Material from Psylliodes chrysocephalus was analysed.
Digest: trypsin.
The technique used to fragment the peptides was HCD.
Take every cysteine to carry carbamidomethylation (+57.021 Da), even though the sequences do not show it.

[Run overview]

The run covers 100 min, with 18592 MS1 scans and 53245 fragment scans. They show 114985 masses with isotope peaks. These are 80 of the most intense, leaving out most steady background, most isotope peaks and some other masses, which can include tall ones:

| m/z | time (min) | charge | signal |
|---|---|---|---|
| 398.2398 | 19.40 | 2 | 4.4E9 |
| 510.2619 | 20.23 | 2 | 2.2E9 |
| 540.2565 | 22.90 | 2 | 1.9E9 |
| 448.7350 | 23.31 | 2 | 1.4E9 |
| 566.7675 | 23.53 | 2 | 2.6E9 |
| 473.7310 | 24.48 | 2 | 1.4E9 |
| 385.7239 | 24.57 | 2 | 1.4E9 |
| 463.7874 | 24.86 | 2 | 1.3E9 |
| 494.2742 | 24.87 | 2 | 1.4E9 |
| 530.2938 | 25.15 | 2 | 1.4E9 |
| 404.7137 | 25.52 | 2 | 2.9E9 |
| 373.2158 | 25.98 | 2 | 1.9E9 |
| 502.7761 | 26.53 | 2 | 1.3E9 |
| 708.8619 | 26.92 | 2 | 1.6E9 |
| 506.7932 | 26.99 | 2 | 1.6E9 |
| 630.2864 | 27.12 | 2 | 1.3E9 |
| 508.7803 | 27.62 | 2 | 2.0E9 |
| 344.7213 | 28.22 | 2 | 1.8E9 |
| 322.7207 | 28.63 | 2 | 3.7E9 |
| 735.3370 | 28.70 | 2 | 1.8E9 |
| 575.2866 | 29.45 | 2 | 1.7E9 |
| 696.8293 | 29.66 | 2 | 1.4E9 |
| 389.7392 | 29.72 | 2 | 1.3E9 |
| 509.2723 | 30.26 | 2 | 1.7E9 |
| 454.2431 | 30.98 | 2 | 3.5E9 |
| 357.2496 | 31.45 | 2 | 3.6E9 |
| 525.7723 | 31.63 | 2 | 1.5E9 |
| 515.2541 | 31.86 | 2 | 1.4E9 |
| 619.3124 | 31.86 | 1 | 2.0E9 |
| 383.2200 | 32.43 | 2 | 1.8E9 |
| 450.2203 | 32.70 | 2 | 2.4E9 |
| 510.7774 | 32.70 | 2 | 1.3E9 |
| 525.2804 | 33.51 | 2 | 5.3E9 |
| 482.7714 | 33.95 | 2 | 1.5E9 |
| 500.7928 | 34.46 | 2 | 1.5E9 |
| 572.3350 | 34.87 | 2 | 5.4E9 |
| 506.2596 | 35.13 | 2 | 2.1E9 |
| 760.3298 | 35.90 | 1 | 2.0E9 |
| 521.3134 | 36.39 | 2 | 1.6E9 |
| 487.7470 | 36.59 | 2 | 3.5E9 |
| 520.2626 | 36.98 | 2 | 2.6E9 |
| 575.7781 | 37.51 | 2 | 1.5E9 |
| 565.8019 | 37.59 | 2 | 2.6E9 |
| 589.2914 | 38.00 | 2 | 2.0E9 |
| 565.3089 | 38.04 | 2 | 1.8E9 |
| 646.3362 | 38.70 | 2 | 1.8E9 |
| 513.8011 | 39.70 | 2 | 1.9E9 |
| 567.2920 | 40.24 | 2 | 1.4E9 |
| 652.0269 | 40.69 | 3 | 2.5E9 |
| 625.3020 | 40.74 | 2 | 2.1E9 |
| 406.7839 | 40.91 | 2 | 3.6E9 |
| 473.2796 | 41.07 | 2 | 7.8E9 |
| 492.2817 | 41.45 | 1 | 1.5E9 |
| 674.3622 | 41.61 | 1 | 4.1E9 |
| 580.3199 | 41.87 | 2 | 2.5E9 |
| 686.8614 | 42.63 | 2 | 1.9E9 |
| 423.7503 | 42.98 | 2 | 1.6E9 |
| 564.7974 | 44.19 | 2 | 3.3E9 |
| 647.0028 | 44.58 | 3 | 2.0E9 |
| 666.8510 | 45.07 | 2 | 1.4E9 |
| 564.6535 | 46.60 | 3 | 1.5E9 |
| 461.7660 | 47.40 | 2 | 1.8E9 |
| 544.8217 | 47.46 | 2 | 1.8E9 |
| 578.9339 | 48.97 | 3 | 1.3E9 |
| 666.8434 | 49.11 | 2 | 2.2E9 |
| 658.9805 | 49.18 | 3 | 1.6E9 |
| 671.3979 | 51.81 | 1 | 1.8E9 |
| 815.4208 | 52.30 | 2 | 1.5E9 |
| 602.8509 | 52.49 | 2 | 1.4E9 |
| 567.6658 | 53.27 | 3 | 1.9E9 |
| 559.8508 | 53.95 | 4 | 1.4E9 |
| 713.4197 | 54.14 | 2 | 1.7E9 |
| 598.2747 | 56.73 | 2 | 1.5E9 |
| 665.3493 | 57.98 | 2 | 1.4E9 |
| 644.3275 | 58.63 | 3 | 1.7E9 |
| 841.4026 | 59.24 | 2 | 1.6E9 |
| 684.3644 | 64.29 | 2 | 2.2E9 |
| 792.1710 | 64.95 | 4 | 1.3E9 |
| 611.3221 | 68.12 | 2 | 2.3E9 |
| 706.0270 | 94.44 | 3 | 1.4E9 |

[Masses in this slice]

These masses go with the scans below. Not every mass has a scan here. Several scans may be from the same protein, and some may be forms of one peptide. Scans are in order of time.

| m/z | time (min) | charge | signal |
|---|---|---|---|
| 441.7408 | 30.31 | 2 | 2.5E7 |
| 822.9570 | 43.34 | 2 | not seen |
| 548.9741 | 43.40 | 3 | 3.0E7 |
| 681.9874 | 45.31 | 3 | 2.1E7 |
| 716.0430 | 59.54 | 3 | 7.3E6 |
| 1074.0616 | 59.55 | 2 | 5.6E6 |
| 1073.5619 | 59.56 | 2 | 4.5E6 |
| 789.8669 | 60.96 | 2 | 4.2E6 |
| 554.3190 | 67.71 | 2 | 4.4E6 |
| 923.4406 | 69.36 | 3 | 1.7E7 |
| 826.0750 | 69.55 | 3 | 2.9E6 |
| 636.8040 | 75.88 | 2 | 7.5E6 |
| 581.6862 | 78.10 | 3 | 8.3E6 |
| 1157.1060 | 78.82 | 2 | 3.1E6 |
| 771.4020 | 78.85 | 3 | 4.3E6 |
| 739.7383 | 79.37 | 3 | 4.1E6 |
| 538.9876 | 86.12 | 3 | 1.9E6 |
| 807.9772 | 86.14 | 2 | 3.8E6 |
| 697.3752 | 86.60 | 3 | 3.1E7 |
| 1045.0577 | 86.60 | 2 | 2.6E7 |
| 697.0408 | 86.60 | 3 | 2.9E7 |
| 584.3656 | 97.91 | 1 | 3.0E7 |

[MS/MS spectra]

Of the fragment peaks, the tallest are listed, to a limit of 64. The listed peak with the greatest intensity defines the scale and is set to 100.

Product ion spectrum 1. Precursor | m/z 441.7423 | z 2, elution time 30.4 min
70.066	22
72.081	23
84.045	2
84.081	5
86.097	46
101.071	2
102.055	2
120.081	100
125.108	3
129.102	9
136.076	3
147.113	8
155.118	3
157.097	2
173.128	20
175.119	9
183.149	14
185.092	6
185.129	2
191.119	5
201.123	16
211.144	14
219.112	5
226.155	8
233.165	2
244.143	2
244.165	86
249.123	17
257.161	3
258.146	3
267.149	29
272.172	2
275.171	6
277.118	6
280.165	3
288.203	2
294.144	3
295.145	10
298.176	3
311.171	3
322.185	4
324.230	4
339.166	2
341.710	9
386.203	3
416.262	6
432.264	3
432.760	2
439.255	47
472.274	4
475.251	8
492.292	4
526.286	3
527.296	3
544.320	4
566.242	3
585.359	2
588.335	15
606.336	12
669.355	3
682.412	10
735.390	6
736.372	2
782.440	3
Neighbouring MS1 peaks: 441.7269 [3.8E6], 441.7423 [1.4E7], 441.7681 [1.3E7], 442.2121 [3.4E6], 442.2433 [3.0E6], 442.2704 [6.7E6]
Potential peptides: {"FFLAEQK": "very likely, 90%"}
Protein: Fructose-1,6-bisphosphatase isozyme 2 (PSYICH_LOCUS1539, A0A9P0CK28)
Fragment matches: 120.081 [F immonium], 86.097 [L/I immonium], 267.149 [a2], 588.335 [y5], 295.145 [b2], 129.102 [y1-H2O], 475.251 [y4], 147.113 [y1], 275.171 [y2], 84.081 [K-NH3 immonium], 258.146 [y2-NH3], 386.203 [y3-H2O], 257.161 [y2-H2O], 101.071 [Q immonium], 84.045 [E-H2O immonium], 102.055 [E immonium], 736.372 [b6]
Probable second peptide in the scan: LSPILDPK [z=2] - 201.123 [b2], 244.165 [y2], 298.176 [b3], 472.274 [y4], 585.359 [y5], 682.412 [y6]

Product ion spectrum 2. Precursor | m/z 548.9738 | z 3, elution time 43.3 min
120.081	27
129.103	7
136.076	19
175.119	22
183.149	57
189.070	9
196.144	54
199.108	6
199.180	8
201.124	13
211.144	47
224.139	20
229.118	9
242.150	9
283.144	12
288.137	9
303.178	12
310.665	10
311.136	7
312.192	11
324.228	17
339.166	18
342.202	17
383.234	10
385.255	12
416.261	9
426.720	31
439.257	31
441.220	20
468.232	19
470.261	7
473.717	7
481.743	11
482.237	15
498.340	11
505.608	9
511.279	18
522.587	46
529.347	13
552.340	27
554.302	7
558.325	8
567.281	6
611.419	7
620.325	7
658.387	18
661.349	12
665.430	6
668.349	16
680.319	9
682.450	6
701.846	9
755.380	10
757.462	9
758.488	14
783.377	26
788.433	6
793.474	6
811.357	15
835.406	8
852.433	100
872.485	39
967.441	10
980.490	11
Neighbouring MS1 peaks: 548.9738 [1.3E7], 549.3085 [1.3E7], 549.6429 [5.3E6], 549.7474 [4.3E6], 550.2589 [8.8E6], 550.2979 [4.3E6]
Potential peptides: {"IPILDIQPSNIHER": "near certain, 99%"}
Protein: Fructose-1,6-bisphosphatase isozyme 2 (PSYICH_LOCUS1539, A0A9P0CK28)
Fragment matches: 852.433 [y7], 183.149 [a2], 211.144 [b2], 426.720 [y7^2+], 439.257 [internal PILD], 552.340 [b5], 175.119 [y1], 441.220 [y3], 511.279 [y13^3+], 342.202 [internal ILD], 324.228 [b3], 668.349 [y5], 482.237 [y8-NH3^2+], 661.349 [y11^2+], 980.490 [y8], 481.743 [y8-H2O^2+], 755.380 [y6], 835.406 [y7-NH3], 554.302 [y4], 470.261 [internal LDIQ], 665.430 [b6], 793.474 [b7]

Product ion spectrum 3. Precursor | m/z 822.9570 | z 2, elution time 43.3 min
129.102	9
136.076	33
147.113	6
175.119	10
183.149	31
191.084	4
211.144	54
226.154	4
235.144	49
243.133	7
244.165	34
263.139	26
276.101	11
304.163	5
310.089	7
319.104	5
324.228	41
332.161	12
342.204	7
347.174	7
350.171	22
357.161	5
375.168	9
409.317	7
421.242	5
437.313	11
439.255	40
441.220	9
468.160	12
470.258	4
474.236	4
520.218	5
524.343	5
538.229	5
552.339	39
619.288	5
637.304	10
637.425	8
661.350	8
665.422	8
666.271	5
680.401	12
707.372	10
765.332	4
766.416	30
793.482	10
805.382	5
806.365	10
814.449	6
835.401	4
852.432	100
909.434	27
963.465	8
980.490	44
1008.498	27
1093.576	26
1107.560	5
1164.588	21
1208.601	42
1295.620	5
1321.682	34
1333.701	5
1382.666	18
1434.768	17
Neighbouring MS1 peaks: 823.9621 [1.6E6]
The same neutral mass as scan 2, in a different charge state and at about the same time. Recurring here: that scan's b5, b6, b7, y1, y3, y7, y8 and y11^2+.
Potential peptides: {"IPILDIQPSNIHER": "near certain, 99%"}
Protein: Fructose-1,6-bisphosphatase isozyme 2 (PSYICH_LOCUS1539, A0A9P0CK28)
Fragment matches: 852.432 [y7], 211.144 [b2], 980.490 [y8], 1208.601 [y10], 324.228 [b3], 439.255 [internal PILD], 552.339 [b5], 1321.682 [y11], 183.149 [a2], 766.416 [y13^2+], 1093.576 [y9], 1434.768 [y12], 680.401 [internal PILDIQ], 437.313 [b4], 175.119 [y1], 793.482 [b7], 441.220 [y3], 963.465 [y8-NH3], 661.350 [y11^2+], 665.422 [b6], 637.425 [a6], 409.317 [a4], 342.204 [internal ILD], 814.449 [precursor-NH3^2+], 524.343 [a5], 304.163 [y2], 835.401 [y7-NH3], 470.258 [internal LDIQ]
Probable second peptide in the scan: YVSMGVVSDGSYGVPK [z=2] - 147.113 [y1], 244.165 [y2], 263.139 [b2], 350.171 [b3], 538.229 [b5], 637.304 [b6], 707.372 [y7], 909.434 [y9], 1008.498 [y10], 1164.588 [y12], 1382.666 [y14]

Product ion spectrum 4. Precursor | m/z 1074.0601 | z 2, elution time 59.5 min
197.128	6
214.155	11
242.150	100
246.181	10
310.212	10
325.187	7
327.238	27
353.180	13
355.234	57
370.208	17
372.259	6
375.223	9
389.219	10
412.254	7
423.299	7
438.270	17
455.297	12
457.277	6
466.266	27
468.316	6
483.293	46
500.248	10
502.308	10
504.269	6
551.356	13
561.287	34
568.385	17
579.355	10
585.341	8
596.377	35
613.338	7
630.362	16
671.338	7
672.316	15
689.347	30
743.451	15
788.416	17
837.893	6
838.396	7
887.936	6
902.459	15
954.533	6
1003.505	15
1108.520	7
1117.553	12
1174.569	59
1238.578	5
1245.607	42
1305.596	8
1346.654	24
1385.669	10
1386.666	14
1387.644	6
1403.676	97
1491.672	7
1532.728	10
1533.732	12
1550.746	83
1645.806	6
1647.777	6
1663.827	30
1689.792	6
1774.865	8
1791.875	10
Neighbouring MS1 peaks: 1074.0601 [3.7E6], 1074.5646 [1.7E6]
Potential peptides: {"AGIIQLFGTAGNTNVQGEEVK as its M+1 isotope": "near certain, 99%"}
Protein: Fructose-1,6-bisphosphatase isozyme 2 (PSYICH_LOCUS1539, A0A9P0CK28)
Fragment matches: 242.150 [b3], 1403.676 [y14], 1550.746 [y15], 1174.569 [y11], 355.234 [b4], 483.293 [b5], 1245.607 [y12], 596.377 [b6], 561.287 [y5], 689.347 [y6], 1663.827 [y16], 466.266 [b5-NH3], 327.238 [a4], 1346.654 [y13], 568.385 [a6], 788.416 [y7], 1003.505 [y9], 902.459 [y8], 743.451 [b7], 672.316 [y6-NH3], 1386.666 [y14-H2O isotope], 1117.553 [y10], 455.297 [a5], 1533.732 [y15-H2O isotope], 214.155 [a3], 1385.669 [y14-H2O], 246.181 [y2], 1532.728 [y15-H2O], 389.219 [internal QLF], 1791.875 [y17], 579.355 [b6-NH3], 375.223 [y3], 1774.865 [y17-NH3], 671.338 [y6-H2O], 412.254 [internal GIIQ], 887.936 [y17-NH3^2+], 954.533 [b10-H2O], 1645.806 [y16-H2O], 468.316 [internal IIQL], 504.269 [y4]

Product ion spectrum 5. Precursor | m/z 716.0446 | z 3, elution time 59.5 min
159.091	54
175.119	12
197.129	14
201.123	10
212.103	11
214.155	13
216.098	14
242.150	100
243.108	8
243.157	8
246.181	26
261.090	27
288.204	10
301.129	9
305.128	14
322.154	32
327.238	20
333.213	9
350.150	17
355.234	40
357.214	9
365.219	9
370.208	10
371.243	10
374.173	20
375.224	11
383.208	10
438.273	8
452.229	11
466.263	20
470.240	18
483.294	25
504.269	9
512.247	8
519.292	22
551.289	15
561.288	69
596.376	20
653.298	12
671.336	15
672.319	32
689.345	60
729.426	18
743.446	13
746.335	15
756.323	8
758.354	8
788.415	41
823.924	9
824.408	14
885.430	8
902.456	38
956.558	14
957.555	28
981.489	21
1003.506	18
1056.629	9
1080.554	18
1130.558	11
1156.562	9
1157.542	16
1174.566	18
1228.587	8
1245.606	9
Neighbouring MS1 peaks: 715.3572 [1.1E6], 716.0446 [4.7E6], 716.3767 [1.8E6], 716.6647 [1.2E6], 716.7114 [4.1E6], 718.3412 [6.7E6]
Potential peptides: {"AGIIQLFGTAGNTNVQGEEVK": "near certain, 99%"}
Protein: Fructose-1,6-bisphosphatase isozyme 2 (PSYICH_LOCUS1539, A0A9P0CK28)
Fragment matches: 242.150 [b3], 561.288 [y5], 689.345 [y6], 788.415 [y7], 355.234 [b4], 902.456 [y8], 672.319 [y6-NH3], 246.181 [y2], 483.294 [b5], 466.263 [b5-NH3], 327.238 [a4], 596.376 [b6], 1003.506 [y9], 1174.566 [y11], 1157.542 [y11-NH3], 671.336 [y6-H2O], 216.098 [internal NT], 214.155 [a3], 743.446 [b7], 375.224 [y3], 1245.606 [y12], 357.214 [y3-H2O], 1156.562 [y11-H2O], 504.269 [y4], 1228.587 [y12-NH3], 243.108 [internal AGN], 885.430 [y8-NH3]
Probable second peptide in the scan: MELVNLSGTIPVR [z=2] - 175.119 [y1], 261.090 [b2], 371.243 [y3], 374.173 [b3], 729.426 [y7], 956.558 [y9]

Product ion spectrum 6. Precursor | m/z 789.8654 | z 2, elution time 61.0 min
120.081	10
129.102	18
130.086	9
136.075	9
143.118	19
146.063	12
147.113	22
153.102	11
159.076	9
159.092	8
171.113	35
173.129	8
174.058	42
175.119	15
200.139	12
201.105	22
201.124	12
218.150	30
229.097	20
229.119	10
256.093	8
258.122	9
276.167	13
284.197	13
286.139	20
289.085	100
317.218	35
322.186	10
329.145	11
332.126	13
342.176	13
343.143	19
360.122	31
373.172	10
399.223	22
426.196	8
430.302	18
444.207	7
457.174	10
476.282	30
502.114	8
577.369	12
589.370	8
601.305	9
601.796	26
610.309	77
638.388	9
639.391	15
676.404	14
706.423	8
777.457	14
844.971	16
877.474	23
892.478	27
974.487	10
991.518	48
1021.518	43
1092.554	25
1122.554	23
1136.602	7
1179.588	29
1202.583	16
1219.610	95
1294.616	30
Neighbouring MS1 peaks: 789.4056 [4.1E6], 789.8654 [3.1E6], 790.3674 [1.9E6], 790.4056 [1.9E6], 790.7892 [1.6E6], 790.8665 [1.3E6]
Potential peptides: {"[Acetyl]-MDAPMNSNSISLTR": "near certain, 99%"}
Protein: Fructose-1,6-bisphosphatase isozyme 2 (PSYICH_LOCUS1539, A0A9P0CK28)
Fragment matches: 289.085 [b2], 1219.610 [y11], 610.309 [y11^2+], 991.518 [y9], 174.058 [b1], 360.122 [b3], 476.282 [y4], 601.796 [y11-NH3^2+], 877.474 [y8], 1122.554 [y10], 343.143 [internal PMN], 1202.583 [y11-NH3], 175.119 [y1], 676.404 [y6], 332.126 [a3], 276.167 [y2], 146.063 [a1], 201.124 [internal SI], 974.487 [y9-NH3], 457.174 [b4], 601.305 [y11-H2O^2+], 589.370 [y5], 173.129 [internal SI-CO]

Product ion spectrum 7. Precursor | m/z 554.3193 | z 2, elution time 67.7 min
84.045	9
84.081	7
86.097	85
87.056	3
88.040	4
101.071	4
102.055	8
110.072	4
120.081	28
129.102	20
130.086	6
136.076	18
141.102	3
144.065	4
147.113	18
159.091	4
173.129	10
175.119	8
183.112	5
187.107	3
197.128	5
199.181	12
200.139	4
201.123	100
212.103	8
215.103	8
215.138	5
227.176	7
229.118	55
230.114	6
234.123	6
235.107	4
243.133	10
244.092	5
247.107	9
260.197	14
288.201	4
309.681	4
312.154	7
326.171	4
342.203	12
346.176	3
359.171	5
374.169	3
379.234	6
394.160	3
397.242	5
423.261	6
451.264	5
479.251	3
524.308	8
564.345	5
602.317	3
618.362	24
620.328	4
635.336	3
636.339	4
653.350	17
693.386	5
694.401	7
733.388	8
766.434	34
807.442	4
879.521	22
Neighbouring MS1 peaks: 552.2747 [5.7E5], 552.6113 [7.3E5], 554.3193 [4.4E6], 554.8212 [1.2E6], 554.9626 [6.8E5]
Potential peptides: {"DLLLETYLK": "near certain, 99%"}
Protein: type I protein arginine methyltransferase (PSYICH_LOCUS3665, A0A9P0GAC7)
Fragment matches: 201.123 [a2], 86.097 [L/I immonium], 229.118 [b2], 766.434 [y6], 879.521 [y7], 129.102 [y1-H2O], 136.076 [Y immonium], 147.113 [y1], 653.350 [y5], 260.197 [y2], 199.181 [internal LL-CO], 342.203 [b3], 243.133 [internal LE], 84.045 [E-H2O immonium], 524.308 [y4], 102.055 [E immonium], 227.176 [internal LL], 84.081 [K-NH3 immonium], 130.086 [y1-NH3], 423.261 [y3], 215.138 [internal LE-CO], 88.040 [a1], 394.160 [internal ETY], 635.336 [y5-H2O]

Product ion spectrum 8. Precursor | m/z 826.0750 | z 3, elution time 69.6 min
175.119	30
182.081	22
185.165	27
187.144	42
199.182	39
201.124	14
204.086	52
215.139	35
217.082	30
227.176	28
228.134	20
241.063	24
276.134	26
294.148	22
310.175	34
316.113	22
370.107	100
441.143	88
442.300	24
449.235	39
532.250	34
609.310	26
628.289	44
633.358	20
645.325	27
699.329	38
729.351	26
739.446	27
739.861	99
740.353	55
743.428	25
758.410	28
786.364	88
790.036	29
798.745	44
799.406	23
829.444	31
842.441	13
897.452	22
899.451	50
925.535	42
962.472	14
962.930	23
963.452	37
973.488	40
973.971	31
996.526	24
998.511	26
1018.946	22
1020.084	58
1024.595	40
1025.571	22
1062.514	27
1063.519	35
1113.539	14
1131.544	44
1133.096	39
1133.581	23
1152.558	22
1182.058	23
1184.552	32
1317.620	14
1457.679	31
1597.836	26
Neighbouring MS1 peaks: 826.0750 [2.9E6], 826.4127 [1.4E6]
Potential peptides: {"[Gln->pyro-Glu]-QLYKPFHVYGFDVLSAGSSYSK": "very likely, 90%"}
Protein: Transmembrane protein 177 (PSYICH_LOCUS15005, A0A9P0D7U0)
Fragment matches: 739.861 [b12^2+], 786.364 [y8], 899.451 [y9], 628.289 [y6], 449.235 [b7^2+], 699.329 [y7], 998.511 [y10], 996.526 [b8], 897.452 [b7], 1317.620 [y13], 1113.539 [y11]

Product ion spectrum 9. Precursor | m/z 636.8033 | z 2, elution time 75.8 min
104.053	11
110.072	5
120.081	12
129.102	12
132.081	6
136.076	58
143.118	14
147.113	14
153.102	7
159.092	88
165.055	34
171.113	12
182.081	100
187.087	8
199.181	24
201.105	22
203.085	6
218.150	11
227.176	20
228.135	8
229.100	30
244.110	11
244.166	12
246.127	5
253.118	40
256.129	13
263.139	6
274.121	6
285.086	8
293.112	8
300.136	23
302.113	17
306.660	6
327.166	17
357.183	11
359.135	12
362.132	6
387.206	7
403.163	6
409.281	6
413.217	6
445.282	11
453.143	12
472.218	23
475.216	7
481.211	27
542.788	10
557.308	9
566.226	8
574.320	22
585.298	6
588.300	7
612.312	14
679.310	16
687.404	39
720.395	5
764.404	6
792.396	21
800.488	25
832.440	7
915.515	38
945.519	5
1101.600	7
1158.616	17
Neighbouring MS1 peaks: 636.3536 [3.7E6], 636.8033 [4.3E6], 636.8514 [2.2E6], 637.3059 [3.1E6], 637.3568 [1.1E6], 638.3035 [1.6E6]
Potential peptides: {"LLYECIPMAY": "near certain, 99%"}
Protein: Fructose-1,6-bisphosphatase isozyme 2 (PSYICH_LOCUS1539, A0A9P0CK28)
Fragment matches: 182.081 [y1], 136.076 [Y immonium], 253.118 [y2], 481.211 [y4], 199.181 [a2], 300.136 [internal PMA], 792.396 [b6], 227.176 [b2], 679.310 [b5], 453.143 [internal YEC], 104.053 [M immonium], 566.226 [internal LYEC], 764.404 [a6], 403.163 [internal ECI]

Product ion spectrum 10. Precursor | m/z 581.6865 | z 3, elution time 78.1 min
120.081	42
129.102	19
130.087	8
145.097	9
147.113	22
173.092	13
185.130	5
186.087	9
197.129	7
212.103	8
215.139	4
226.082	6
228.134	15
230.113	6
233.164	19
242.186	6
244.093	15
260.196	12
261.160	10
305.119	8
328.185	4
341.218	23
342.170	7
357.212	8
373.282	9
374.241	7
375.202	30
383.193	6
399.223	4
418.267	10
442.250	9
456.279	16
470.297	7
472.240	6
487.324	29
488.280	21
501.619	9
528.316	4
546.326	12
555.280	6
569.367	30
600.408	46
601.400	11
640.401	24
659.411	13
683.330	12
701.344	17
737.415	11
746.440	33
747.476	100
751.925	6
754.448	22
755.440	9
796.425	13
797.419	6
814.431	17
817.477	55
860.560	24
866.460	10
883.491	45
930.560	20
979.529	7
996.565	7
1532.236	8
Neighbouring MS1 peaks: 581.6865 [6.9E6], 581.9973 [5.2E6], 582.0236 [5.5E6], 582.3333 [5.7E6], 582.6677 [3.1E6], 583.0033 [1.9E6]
Potential peptides: {"KLDVLANELFINLLK": "near certain, 99%"}
Protein: Fructose-1,6-bisphosphatase isozyme 2 (PSYICH_LOCUS1539, A0A9P0CK28)
Fragment matches: 747.476 [y6], 600.408 [y5], 883.491 [b8], 120.081 [F immonium], 569.367 [b5], 375.202 [internal FIN], 487.324 [y4], 640.401 [b6], 860.560 [y7], 341.218 [internal INL], 754.448 [b7], 147.113 [y1], 233.164 [internal LF-CO], 129.102 [y1-H2O], 456.279 [b4], 228.134 [internal IN], 244.093 [internal NE], 260.196 [y2], 737.415 [b7-NH3], 261.160 [internal LF], 866.460 [b8-NH3], 186.087 [internal AN], 442.250 [b8^2+], 373.282 [y3], 357.212 [b3], 130.087 [y1-NH3], 996.565 [b9], 470.297 [y4-NH3], 374.241 [y6^2+], 242.186 [b2], 226.082 [internal NE-H2O], 185.130 [internal LA], 328.185 [internal LDV], 399.223 [internal DVLA]

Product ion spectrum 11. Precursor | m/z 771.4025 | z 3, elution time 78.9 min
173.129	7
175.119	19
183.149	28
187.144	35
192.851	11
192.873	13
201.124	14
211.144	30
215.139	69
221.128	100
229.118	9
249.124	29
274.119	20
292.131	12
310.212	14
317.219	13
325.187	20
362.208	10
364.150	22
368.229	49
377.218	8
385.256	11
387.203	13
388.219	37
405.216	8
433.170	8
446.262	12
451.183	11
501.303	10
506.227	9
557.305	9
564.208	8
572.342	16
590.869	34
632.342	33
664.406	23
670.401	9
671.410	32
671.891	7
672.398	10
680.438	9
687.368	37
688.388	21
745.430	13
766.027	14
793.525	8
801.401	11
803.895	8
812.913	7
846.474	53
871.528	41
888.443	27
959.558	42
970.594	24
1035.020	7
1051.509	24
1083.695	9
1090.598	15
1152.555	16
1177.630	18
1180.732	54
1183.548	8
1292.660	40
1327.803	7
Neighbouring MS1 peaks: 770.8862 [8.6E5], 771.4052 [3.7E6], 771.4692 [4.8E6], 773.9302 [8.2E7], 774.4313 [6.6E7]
Potential peptides: {"FGSIIGLPINFTYSNPNTIDK as its M+1 isotope": "likely, 75%", "FGSIIGLPIN[Deamidated]FTYSNPNTIDK": "long shot, 10%"}
Protein: Transmembrane protein 177 (PSYICH_LOCUS15005, A0A9P0D7U0)
Fragment matches, assuming the first: 687.368 [y6], 671.410 [b7-H2O isotope], 888.443 [y8], 1051.509 [y9], 274.119 [b3-H2O], 1152.555 [y10], 387.203 [b4-H2O], 292.131 [b3], 670.401 [b7-H2O], 557.305 [b6-H2O], 377.218 [a4], 803.895 [y14-NH3^2+], 405.216 [b4]

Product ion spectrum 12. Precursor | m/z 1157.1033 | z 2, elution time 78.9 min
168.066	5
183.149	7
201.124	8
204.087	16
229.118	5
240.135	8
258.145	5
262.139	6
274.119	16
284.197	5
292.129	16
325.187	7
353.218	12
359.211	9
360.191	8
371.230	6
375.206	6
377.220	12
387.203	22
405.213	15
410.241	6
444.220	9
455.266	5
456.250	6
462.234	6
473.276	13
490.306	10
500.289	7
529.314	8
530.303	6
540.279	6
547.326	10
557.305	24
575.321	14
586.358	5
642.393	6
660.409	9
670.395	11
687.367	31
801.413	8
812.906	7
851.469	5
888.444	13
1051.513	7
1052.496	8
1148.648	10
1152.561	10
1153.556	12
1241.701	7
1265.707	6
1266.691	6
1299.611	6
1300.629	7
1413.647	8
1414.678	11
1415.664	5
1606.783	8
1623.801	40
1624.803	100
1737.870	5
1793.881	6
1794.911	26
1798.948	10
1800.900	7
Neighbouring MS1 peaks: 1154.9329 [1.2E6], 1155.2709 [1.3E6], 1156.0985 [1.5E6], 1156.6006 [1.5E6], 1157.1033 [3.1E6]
Potential peptides: {"FGSIIGLPINFTYSNPNTIDK as its M+2 isotope": "likely, 75%", "FGSIIGLPIN[Deamidated]FTYSNPNTIDK as its M+1 isotope": "long shot, 20%"}
Protein: Transmembrane protein 177 (PSYICH_LOCUS15005, A0A9P0D7U0)
Fragment matches, assuming the first: 1624.803 [y14 isotope], 1623.801 [y14], 687.367 [y6], 557.305 [b6-H2O], 387.203 [b4-H2O], 274.119 [b3-H2O], 292.129 [b3], 405.213 [b4], 575.321 [b6], 888.444 [y8], 377.220 [a4], 1153.556 [y10 isotope], 670.395 [b7-H2O], 547.326 [a6], 1152.561 [y10], 1606.783 [y14-NH3], 801.413 [y7], 1413.647 [y12], 240.135 [internal GSI-H2O], 1051.513 [y9], 500.289 [b5-H2O], 325.187 [internal PIN], 371.230 [internal GSII], 1793.881 [y16], 1299.611 [y11], 262.139 [y2], 258.145 [internal GSI], 284.197 [internal IIG]

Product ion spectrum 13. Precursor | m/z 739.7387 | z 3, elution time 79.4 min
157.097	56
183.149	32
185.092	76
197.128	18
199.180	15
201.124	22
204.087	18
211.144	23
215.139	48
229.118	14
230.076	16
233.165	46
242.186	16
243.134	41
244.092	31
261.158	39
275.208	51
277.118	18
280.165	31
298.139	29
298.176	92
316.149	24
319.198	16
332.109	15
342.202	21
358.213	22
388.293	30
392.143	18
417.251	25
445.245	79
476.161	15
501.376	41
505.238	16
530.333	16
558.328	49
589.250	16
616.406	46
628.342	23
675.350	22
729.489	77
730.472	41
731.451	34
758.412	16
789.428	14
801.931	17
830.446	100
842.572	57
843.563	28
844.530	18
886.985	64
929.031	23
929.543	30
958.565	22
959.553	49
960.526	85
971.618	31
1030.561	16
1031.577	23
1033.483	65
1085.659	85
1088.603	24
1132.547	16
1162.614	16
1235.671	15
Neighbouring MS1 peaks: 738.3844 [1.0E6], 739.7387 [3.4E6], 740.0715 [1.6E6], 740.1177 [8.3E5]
Potential peptides: {"SPIFLGSTDDVNEILDIIKK": "near certain, 99%"}
Protein: Fructose-1,6-bisphosphatase isozyme 2 (PSYICH_LOCUS1539, A0A9P0CK28)
Fragment matches: 830.446 [y15^2+], 298.176 [b3], 1085.659 [y9], 960.526 [y17^2+], 445.245 [b4], 729.489 [y6], 185.092 [b2], 1033.483 [b10], 886.985 [y16^2+], 842.572 [y7], 157.097 [a2], 275.208 [y2], 558.328 [b5], 215.139 [internal EI-CO], 616.406 [y5], 233.165 [internal IF-CO], 501.376 [y4], 243.134 [internal EI], 261.158 [internal IF], 183.149 [internal PI-CO], 971.618 [y8], 244.092 [internal NE], 280.165 [b3-H2O], 388.293 [y3], 417.251 [a4], 211.144 [internal PI], 358.213 [internal PIF], 201.124 [internal LD-CO], 342.202 [internal ILD], 801.931 [y14^2+], 758.412 [y13^2+], 242.186 [internal IK], 1132.547 [b11], 530.333 [a5], 332.109 [internal TDD], 229.118 [internal LD]

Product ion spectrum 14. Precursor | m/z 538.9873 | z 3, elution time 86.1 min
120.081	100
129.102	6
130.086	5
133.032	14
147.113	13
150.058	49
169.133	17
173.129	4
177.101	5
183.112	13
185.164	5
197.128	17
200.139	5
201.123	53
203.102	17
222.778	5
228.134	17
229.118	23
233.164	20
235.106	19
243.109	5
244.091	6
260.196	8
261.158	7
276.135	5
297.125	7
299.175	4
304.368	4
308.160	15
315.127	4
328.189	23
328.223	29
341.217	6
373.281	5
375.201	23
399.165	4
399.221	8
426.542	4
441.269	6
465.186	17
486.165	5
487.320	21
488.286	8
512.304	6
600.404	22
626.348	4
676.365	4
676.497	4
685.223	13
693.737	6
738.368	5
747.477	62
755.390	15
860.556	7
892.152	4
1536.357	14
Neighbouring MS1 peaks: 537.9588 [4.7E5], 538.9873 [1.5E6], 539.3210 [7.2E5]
Against scan 10, the neutral mass is about 128.10 Da lighter. Recurring here: that scan's y1, y2, y3, y4, y5, y6 and y7. Moved by the same mass: scan 10's b3 to 229.118 (b2 here), b4 to 328.189 (b3 here), b5 to 441.269 (b4 here), b6 to 512.304 (b5 here), b7 to 626.348 (b6 here).
Potential peptides: {"LDVLANELFINLLK": "near certain, 99%"}
Protein: Fructose-1,6-bisphosphatase isozyme 2 (PSYICH_LOCUS1539, A0A9P0CK28)
Fragment matches: 120.081 [F immonium], 747.477 [y6], 201.123 [a2], 328.189 [b3], 229.118 [b2], 375.201 [internal FIN], 600.404 [y5], 487.320 [y4], 233.164 [internal LF-CO], 228.134 [internal IN], 755.390 [b7], 147.113 [y1], 488.286 [internal LFIN], 260.196 [y2], 399.221 [internal DVLA], 860.556 [y7], 261.158 [internal LF], 244.091 [internal NE], 341.217 [internal INL], 441.269 [b4], 129.102 [y1-H2O], 512.304 [b5], 130.086 [y1-NH3], 200.139 [internal IN-CO], 738.368 [b7-NH3], 373.281 [y3], 315.127 [internal ANE], 626.348 [b6]

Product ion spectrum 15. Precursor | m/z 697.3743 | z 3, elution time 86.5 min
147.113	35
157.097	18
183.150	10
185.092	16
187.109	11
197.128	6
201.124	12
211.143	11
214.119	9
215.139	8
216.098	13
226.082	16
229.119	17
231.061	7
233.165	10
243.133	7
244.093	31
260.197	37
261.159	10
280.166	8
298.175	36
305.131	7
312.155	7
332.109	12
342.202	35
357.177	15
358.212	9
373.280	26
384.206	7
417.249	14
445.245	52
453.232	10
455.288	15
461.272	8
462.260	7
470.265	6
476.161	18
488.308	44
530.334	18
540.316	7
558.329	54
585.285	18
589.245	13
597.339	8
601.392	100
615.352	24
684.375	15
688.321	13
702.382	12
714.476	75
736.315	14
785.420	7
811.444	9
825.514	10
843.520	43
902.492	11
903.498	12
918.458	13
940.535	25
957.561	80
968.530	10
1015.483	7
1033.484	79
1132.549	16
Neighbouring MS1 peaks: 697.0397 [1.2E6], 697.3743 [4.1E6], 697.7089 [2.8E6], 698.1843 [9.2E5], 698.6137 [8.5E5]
Potential peptides: {"SPIFLGSTDDVNEILDIIK as its M+1 isotope": "very likely, 95%"}
Protein: Fructose-1,6-bisphosphatase isozyme 2 (PSYICH_LOCUS1539, A0A9P0CK28)
Fragment matches: 601.392 [y5], 957.561 [y8], 1033.484 [b10], 714.476 [y6], 558.329 [b5], 445.245 [b4], 488.308 [y4], 843.520 [y7], 260.197 [y2], 298.175 [b3], 342.202 [internal ILD], 147.113 [y1], 244.093 [internal NE], 373.280 [y3], 940.535 [y8-NH3], 615.352 [b6], 157.097 [a2], 530.334 [a5], 229.119 [internal LD], 1132.549 [b11], 226.082 [internal NE-H2O], 185.092 [b2], 357.177 [internal NEI], 455.288 [internal ILDI], 684.375 [b7-H2O], 417.249 [a4], 918.458 [b9], 216.098 [internal NE-CO], 201.124 [internal LD-CO], 702.382 [b7], 332.109 [internal TDD], 211.143 [internal PI], 183.150 [internal PI-CO], 233.165 [internal IF-CO], 825.514 [y7-H2O], 261.159 [internal IF], 358.212 [internal PIF], 214.119 [internal VN], 280.166 [b3-H2O], 215.139 [internal EI-CO], 597.339 [b6-H2O], 231.061 [internal DD], 1015.483 [b10-H2O], 540.316 [b5-H2O], 785.420 [b8-H2O], 243.133 [internal EI]

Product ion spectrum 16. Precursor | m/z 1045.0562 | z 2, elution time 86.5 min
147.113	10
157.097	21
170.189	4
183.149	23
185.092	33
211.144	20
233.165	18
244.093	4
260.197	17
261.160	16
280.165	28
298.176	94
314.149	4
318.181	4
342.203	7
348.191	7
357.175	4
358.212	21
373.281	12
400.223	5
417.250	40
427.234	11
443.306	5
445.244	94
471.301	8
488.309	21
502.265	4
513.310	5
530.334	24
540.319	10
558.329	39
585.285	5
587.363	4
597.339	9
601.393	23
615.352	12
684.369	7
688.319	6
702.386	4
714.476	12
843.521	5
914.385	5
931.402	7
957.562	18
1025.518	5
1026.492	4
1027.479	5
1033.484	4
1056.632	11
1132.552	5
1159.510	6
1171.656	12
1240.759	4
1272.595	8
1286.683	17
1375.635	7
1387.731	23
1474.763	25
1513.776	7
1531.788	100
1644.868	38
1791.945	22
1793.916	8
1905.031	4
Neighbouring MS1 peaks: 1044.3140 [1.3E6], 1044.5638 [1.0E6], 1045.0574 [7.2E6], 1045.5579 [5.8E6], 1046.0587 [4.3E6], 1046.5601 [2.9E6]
Against scan 13, this peptide measures about 128.10 Da lighter. The peaks in common include scan 13's b2, b3, b4, b5, b10 and b11. Moved by the same mass: that scan's y2 to 147.113 (y1 here), y3 to 260.197 (y2 here), y4 to 373.281 (y3 here), y5 to 488.309 (y4 here), y6 to 601.393 (y5 here).
Potential peptides: {"SPIFLGSTDDVNEILDIIK": "near certain, 99%"}
Protein: Fructose-1,6-bisphosphatase isozyme 2 (PSYICH_LOCUS1539, A0A9P0CK28)
Fragment matches: 1531.788 [y14], 445.244 [b4], 298.176 [b3], 417.250 [a4], 558.329 [b5], 1644.868 [y15], 185.092 [b2], 280.165 [b3-H2O], 1474.763 [y13], 530.334 [a5], 1387.731 [y12], 183.149 [internal PI-CO], 601.393 [y5], 1791.945 [y16], 157.097 [a2], 488.309 [y4], 358.212 [internal PIF], 211.144 [internal PI], 957.562 [y8], 233.165 [internal IF-CO], 1286.683 [y11], 260.197 [y2], 261.160 [internal IF], 1171.656 [y10], 714.476 [y6], 615.352 [b6], 373.281 [y3], 1056.632 [y9], 427.234 [b4-H2O], 540.319 [b5-H2O], 147.113 [y1], 597.339 [b6-H2O], 1513.776 [y14-H2O], 1375.635 [b13], 684.369 [b7-H2O], 342.203 [internal ILD], 843.521 [y7], 1132.552 [b11], 244.093 [internal NE], 1033.484 [b10], 702.386 [b7], 357.175 [internal NEI], 318.181 [internal FLG], 1905.031 [y17]

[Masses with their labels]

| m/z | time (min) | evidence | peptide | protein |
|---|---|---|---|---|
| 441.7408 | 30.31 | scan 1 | FFLAEQK | Fructose-1,6-bisphosphatase isozyme 2 (A0A9P0CK28) |
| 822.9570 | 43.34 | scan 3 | IPILDIQPSNIHER | Fructose-1,6-bisphosphatase isozyme 2 (A0A9P0CK28) |
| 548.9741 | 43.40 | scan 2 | IPILDIQPSNIHER | Fructose-1,6-bisphosphatase isozyme 2 (A0A9P0CK28) |
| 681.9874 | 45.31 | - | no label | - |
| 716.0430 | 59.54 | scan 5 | AGIIQLFGTAGNTNVQGEEVK | Fructose-1,6-bisphosphatase isozyme 2 (A0A9P0CK28) |
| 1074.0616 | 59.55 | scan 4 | AGIIQLFGTAGNTNVQGEEVK as its M+1 isotope | Fructose-1,6-bisphosphatase isozyme 2 (A0A9P0CK28) |
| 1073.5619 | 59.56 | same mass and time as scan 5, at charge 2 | AGIIQLFGTAGNTNVQGEEVK | Fructose-1,6-bisphosphatase isozyme 2 (A0A9P0CK28) |
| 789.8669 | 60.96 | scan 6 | [Acetyl]-MDAPMNSNSISLTR | Fructose-1,6-bisphosphatase isozyme 2 (A0A9P0CK28) |
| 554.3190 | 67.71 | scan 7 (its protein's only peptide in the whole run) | DLLLETYLK | type I protein arginine methyltransferase (A0A9P0GAC7) (rests on one peptide) |
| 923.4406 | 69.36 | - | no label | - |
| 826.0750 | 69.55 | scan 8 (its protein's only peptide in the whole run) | [Gln->pyro-Glu]-QLYKPFHVYGFDVLSAGSSYSK | Transmembrane protein 177 (A0A9P0D7U0) (rests on one peptide) |
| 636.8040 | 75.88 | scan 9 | LLYECIPMAY | Fructose-1,6-bisphosphatase isozyme 2 (A0A9P0CK28) |
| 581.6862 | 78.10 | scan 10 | KLDVLANELFINLLK | Fructose-1,6-bisphosphatase isozyme 2 (A0A9P0CK28) |
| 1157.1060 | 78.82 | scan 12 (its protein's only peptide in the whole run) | FGSIIGLPINFTYSNPNTIDK as its M+2 isotope (uncertain) | Transmembrane protein 177 (A0A9P0D7U0) (rests on one peptide) |
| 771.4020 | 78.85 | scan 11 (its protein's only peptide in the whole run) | FGSIIGLPINFTYSNPNTIDK as its M+1 isotope (uncertain) | Transmembrane protein 177 (A0A9P0D7U0) (rests on one peptide) |
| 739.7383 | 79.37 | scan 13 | SPIFLGSTDDVNEILDIIKK | Fructose-1,6-bisphosphatase isozyme 2 (A0A9P0CK28) |
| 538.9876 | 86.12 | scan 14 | LDVLANELFINLLK | Fructose-1,6-bisphosphatase isozyme 2 (A0A9P0CK28) |
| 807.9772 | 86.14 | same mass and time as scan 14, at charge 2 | LDVLANELFINLLK | Fructose-1,6-bisphosphatase isozyme 2 (A0A9P0CK28) |
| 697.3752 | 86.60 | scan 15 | SPIFLGSTDDVNEILDIIK as its M+1 isotope | Fructose-1,6-bisphosphatase isozyme 2 (A0A9P0CK28) |
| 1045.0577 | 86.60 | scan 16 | SPIFLGSTDDVNEILDIIK | Fructose-1,6-bisphosphatase isozyme 2 (A0A9P0CK28) |
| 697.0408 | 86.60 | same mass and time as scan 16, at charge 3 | SPIFLGSTDDVNEILDIIK | Fructose-1,6-bisphosphatase isozyme 2 (A0A9P0CK28) |
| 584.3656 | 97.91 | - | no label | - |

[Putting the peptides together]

- Scans 1, 2, 3, 4, 5, 6, 9, 10, 13, 14, 15 and 16: 9 peptides of Fructose-1,6-bisphosphatase isozyme 2 (PSYICH_LOCUS1539, A0A9P0CK28). These scans cover residues 1-21, 51-86, 276-285 and 299-332 of its 337 residues.
- Scans 8, 11 and 12: 2 peptides of Transmembrane protein 177 (PSYICH_LOCUS15005, A0A9P0D7U0). These scans cover residues 83-125 of its 309 residues.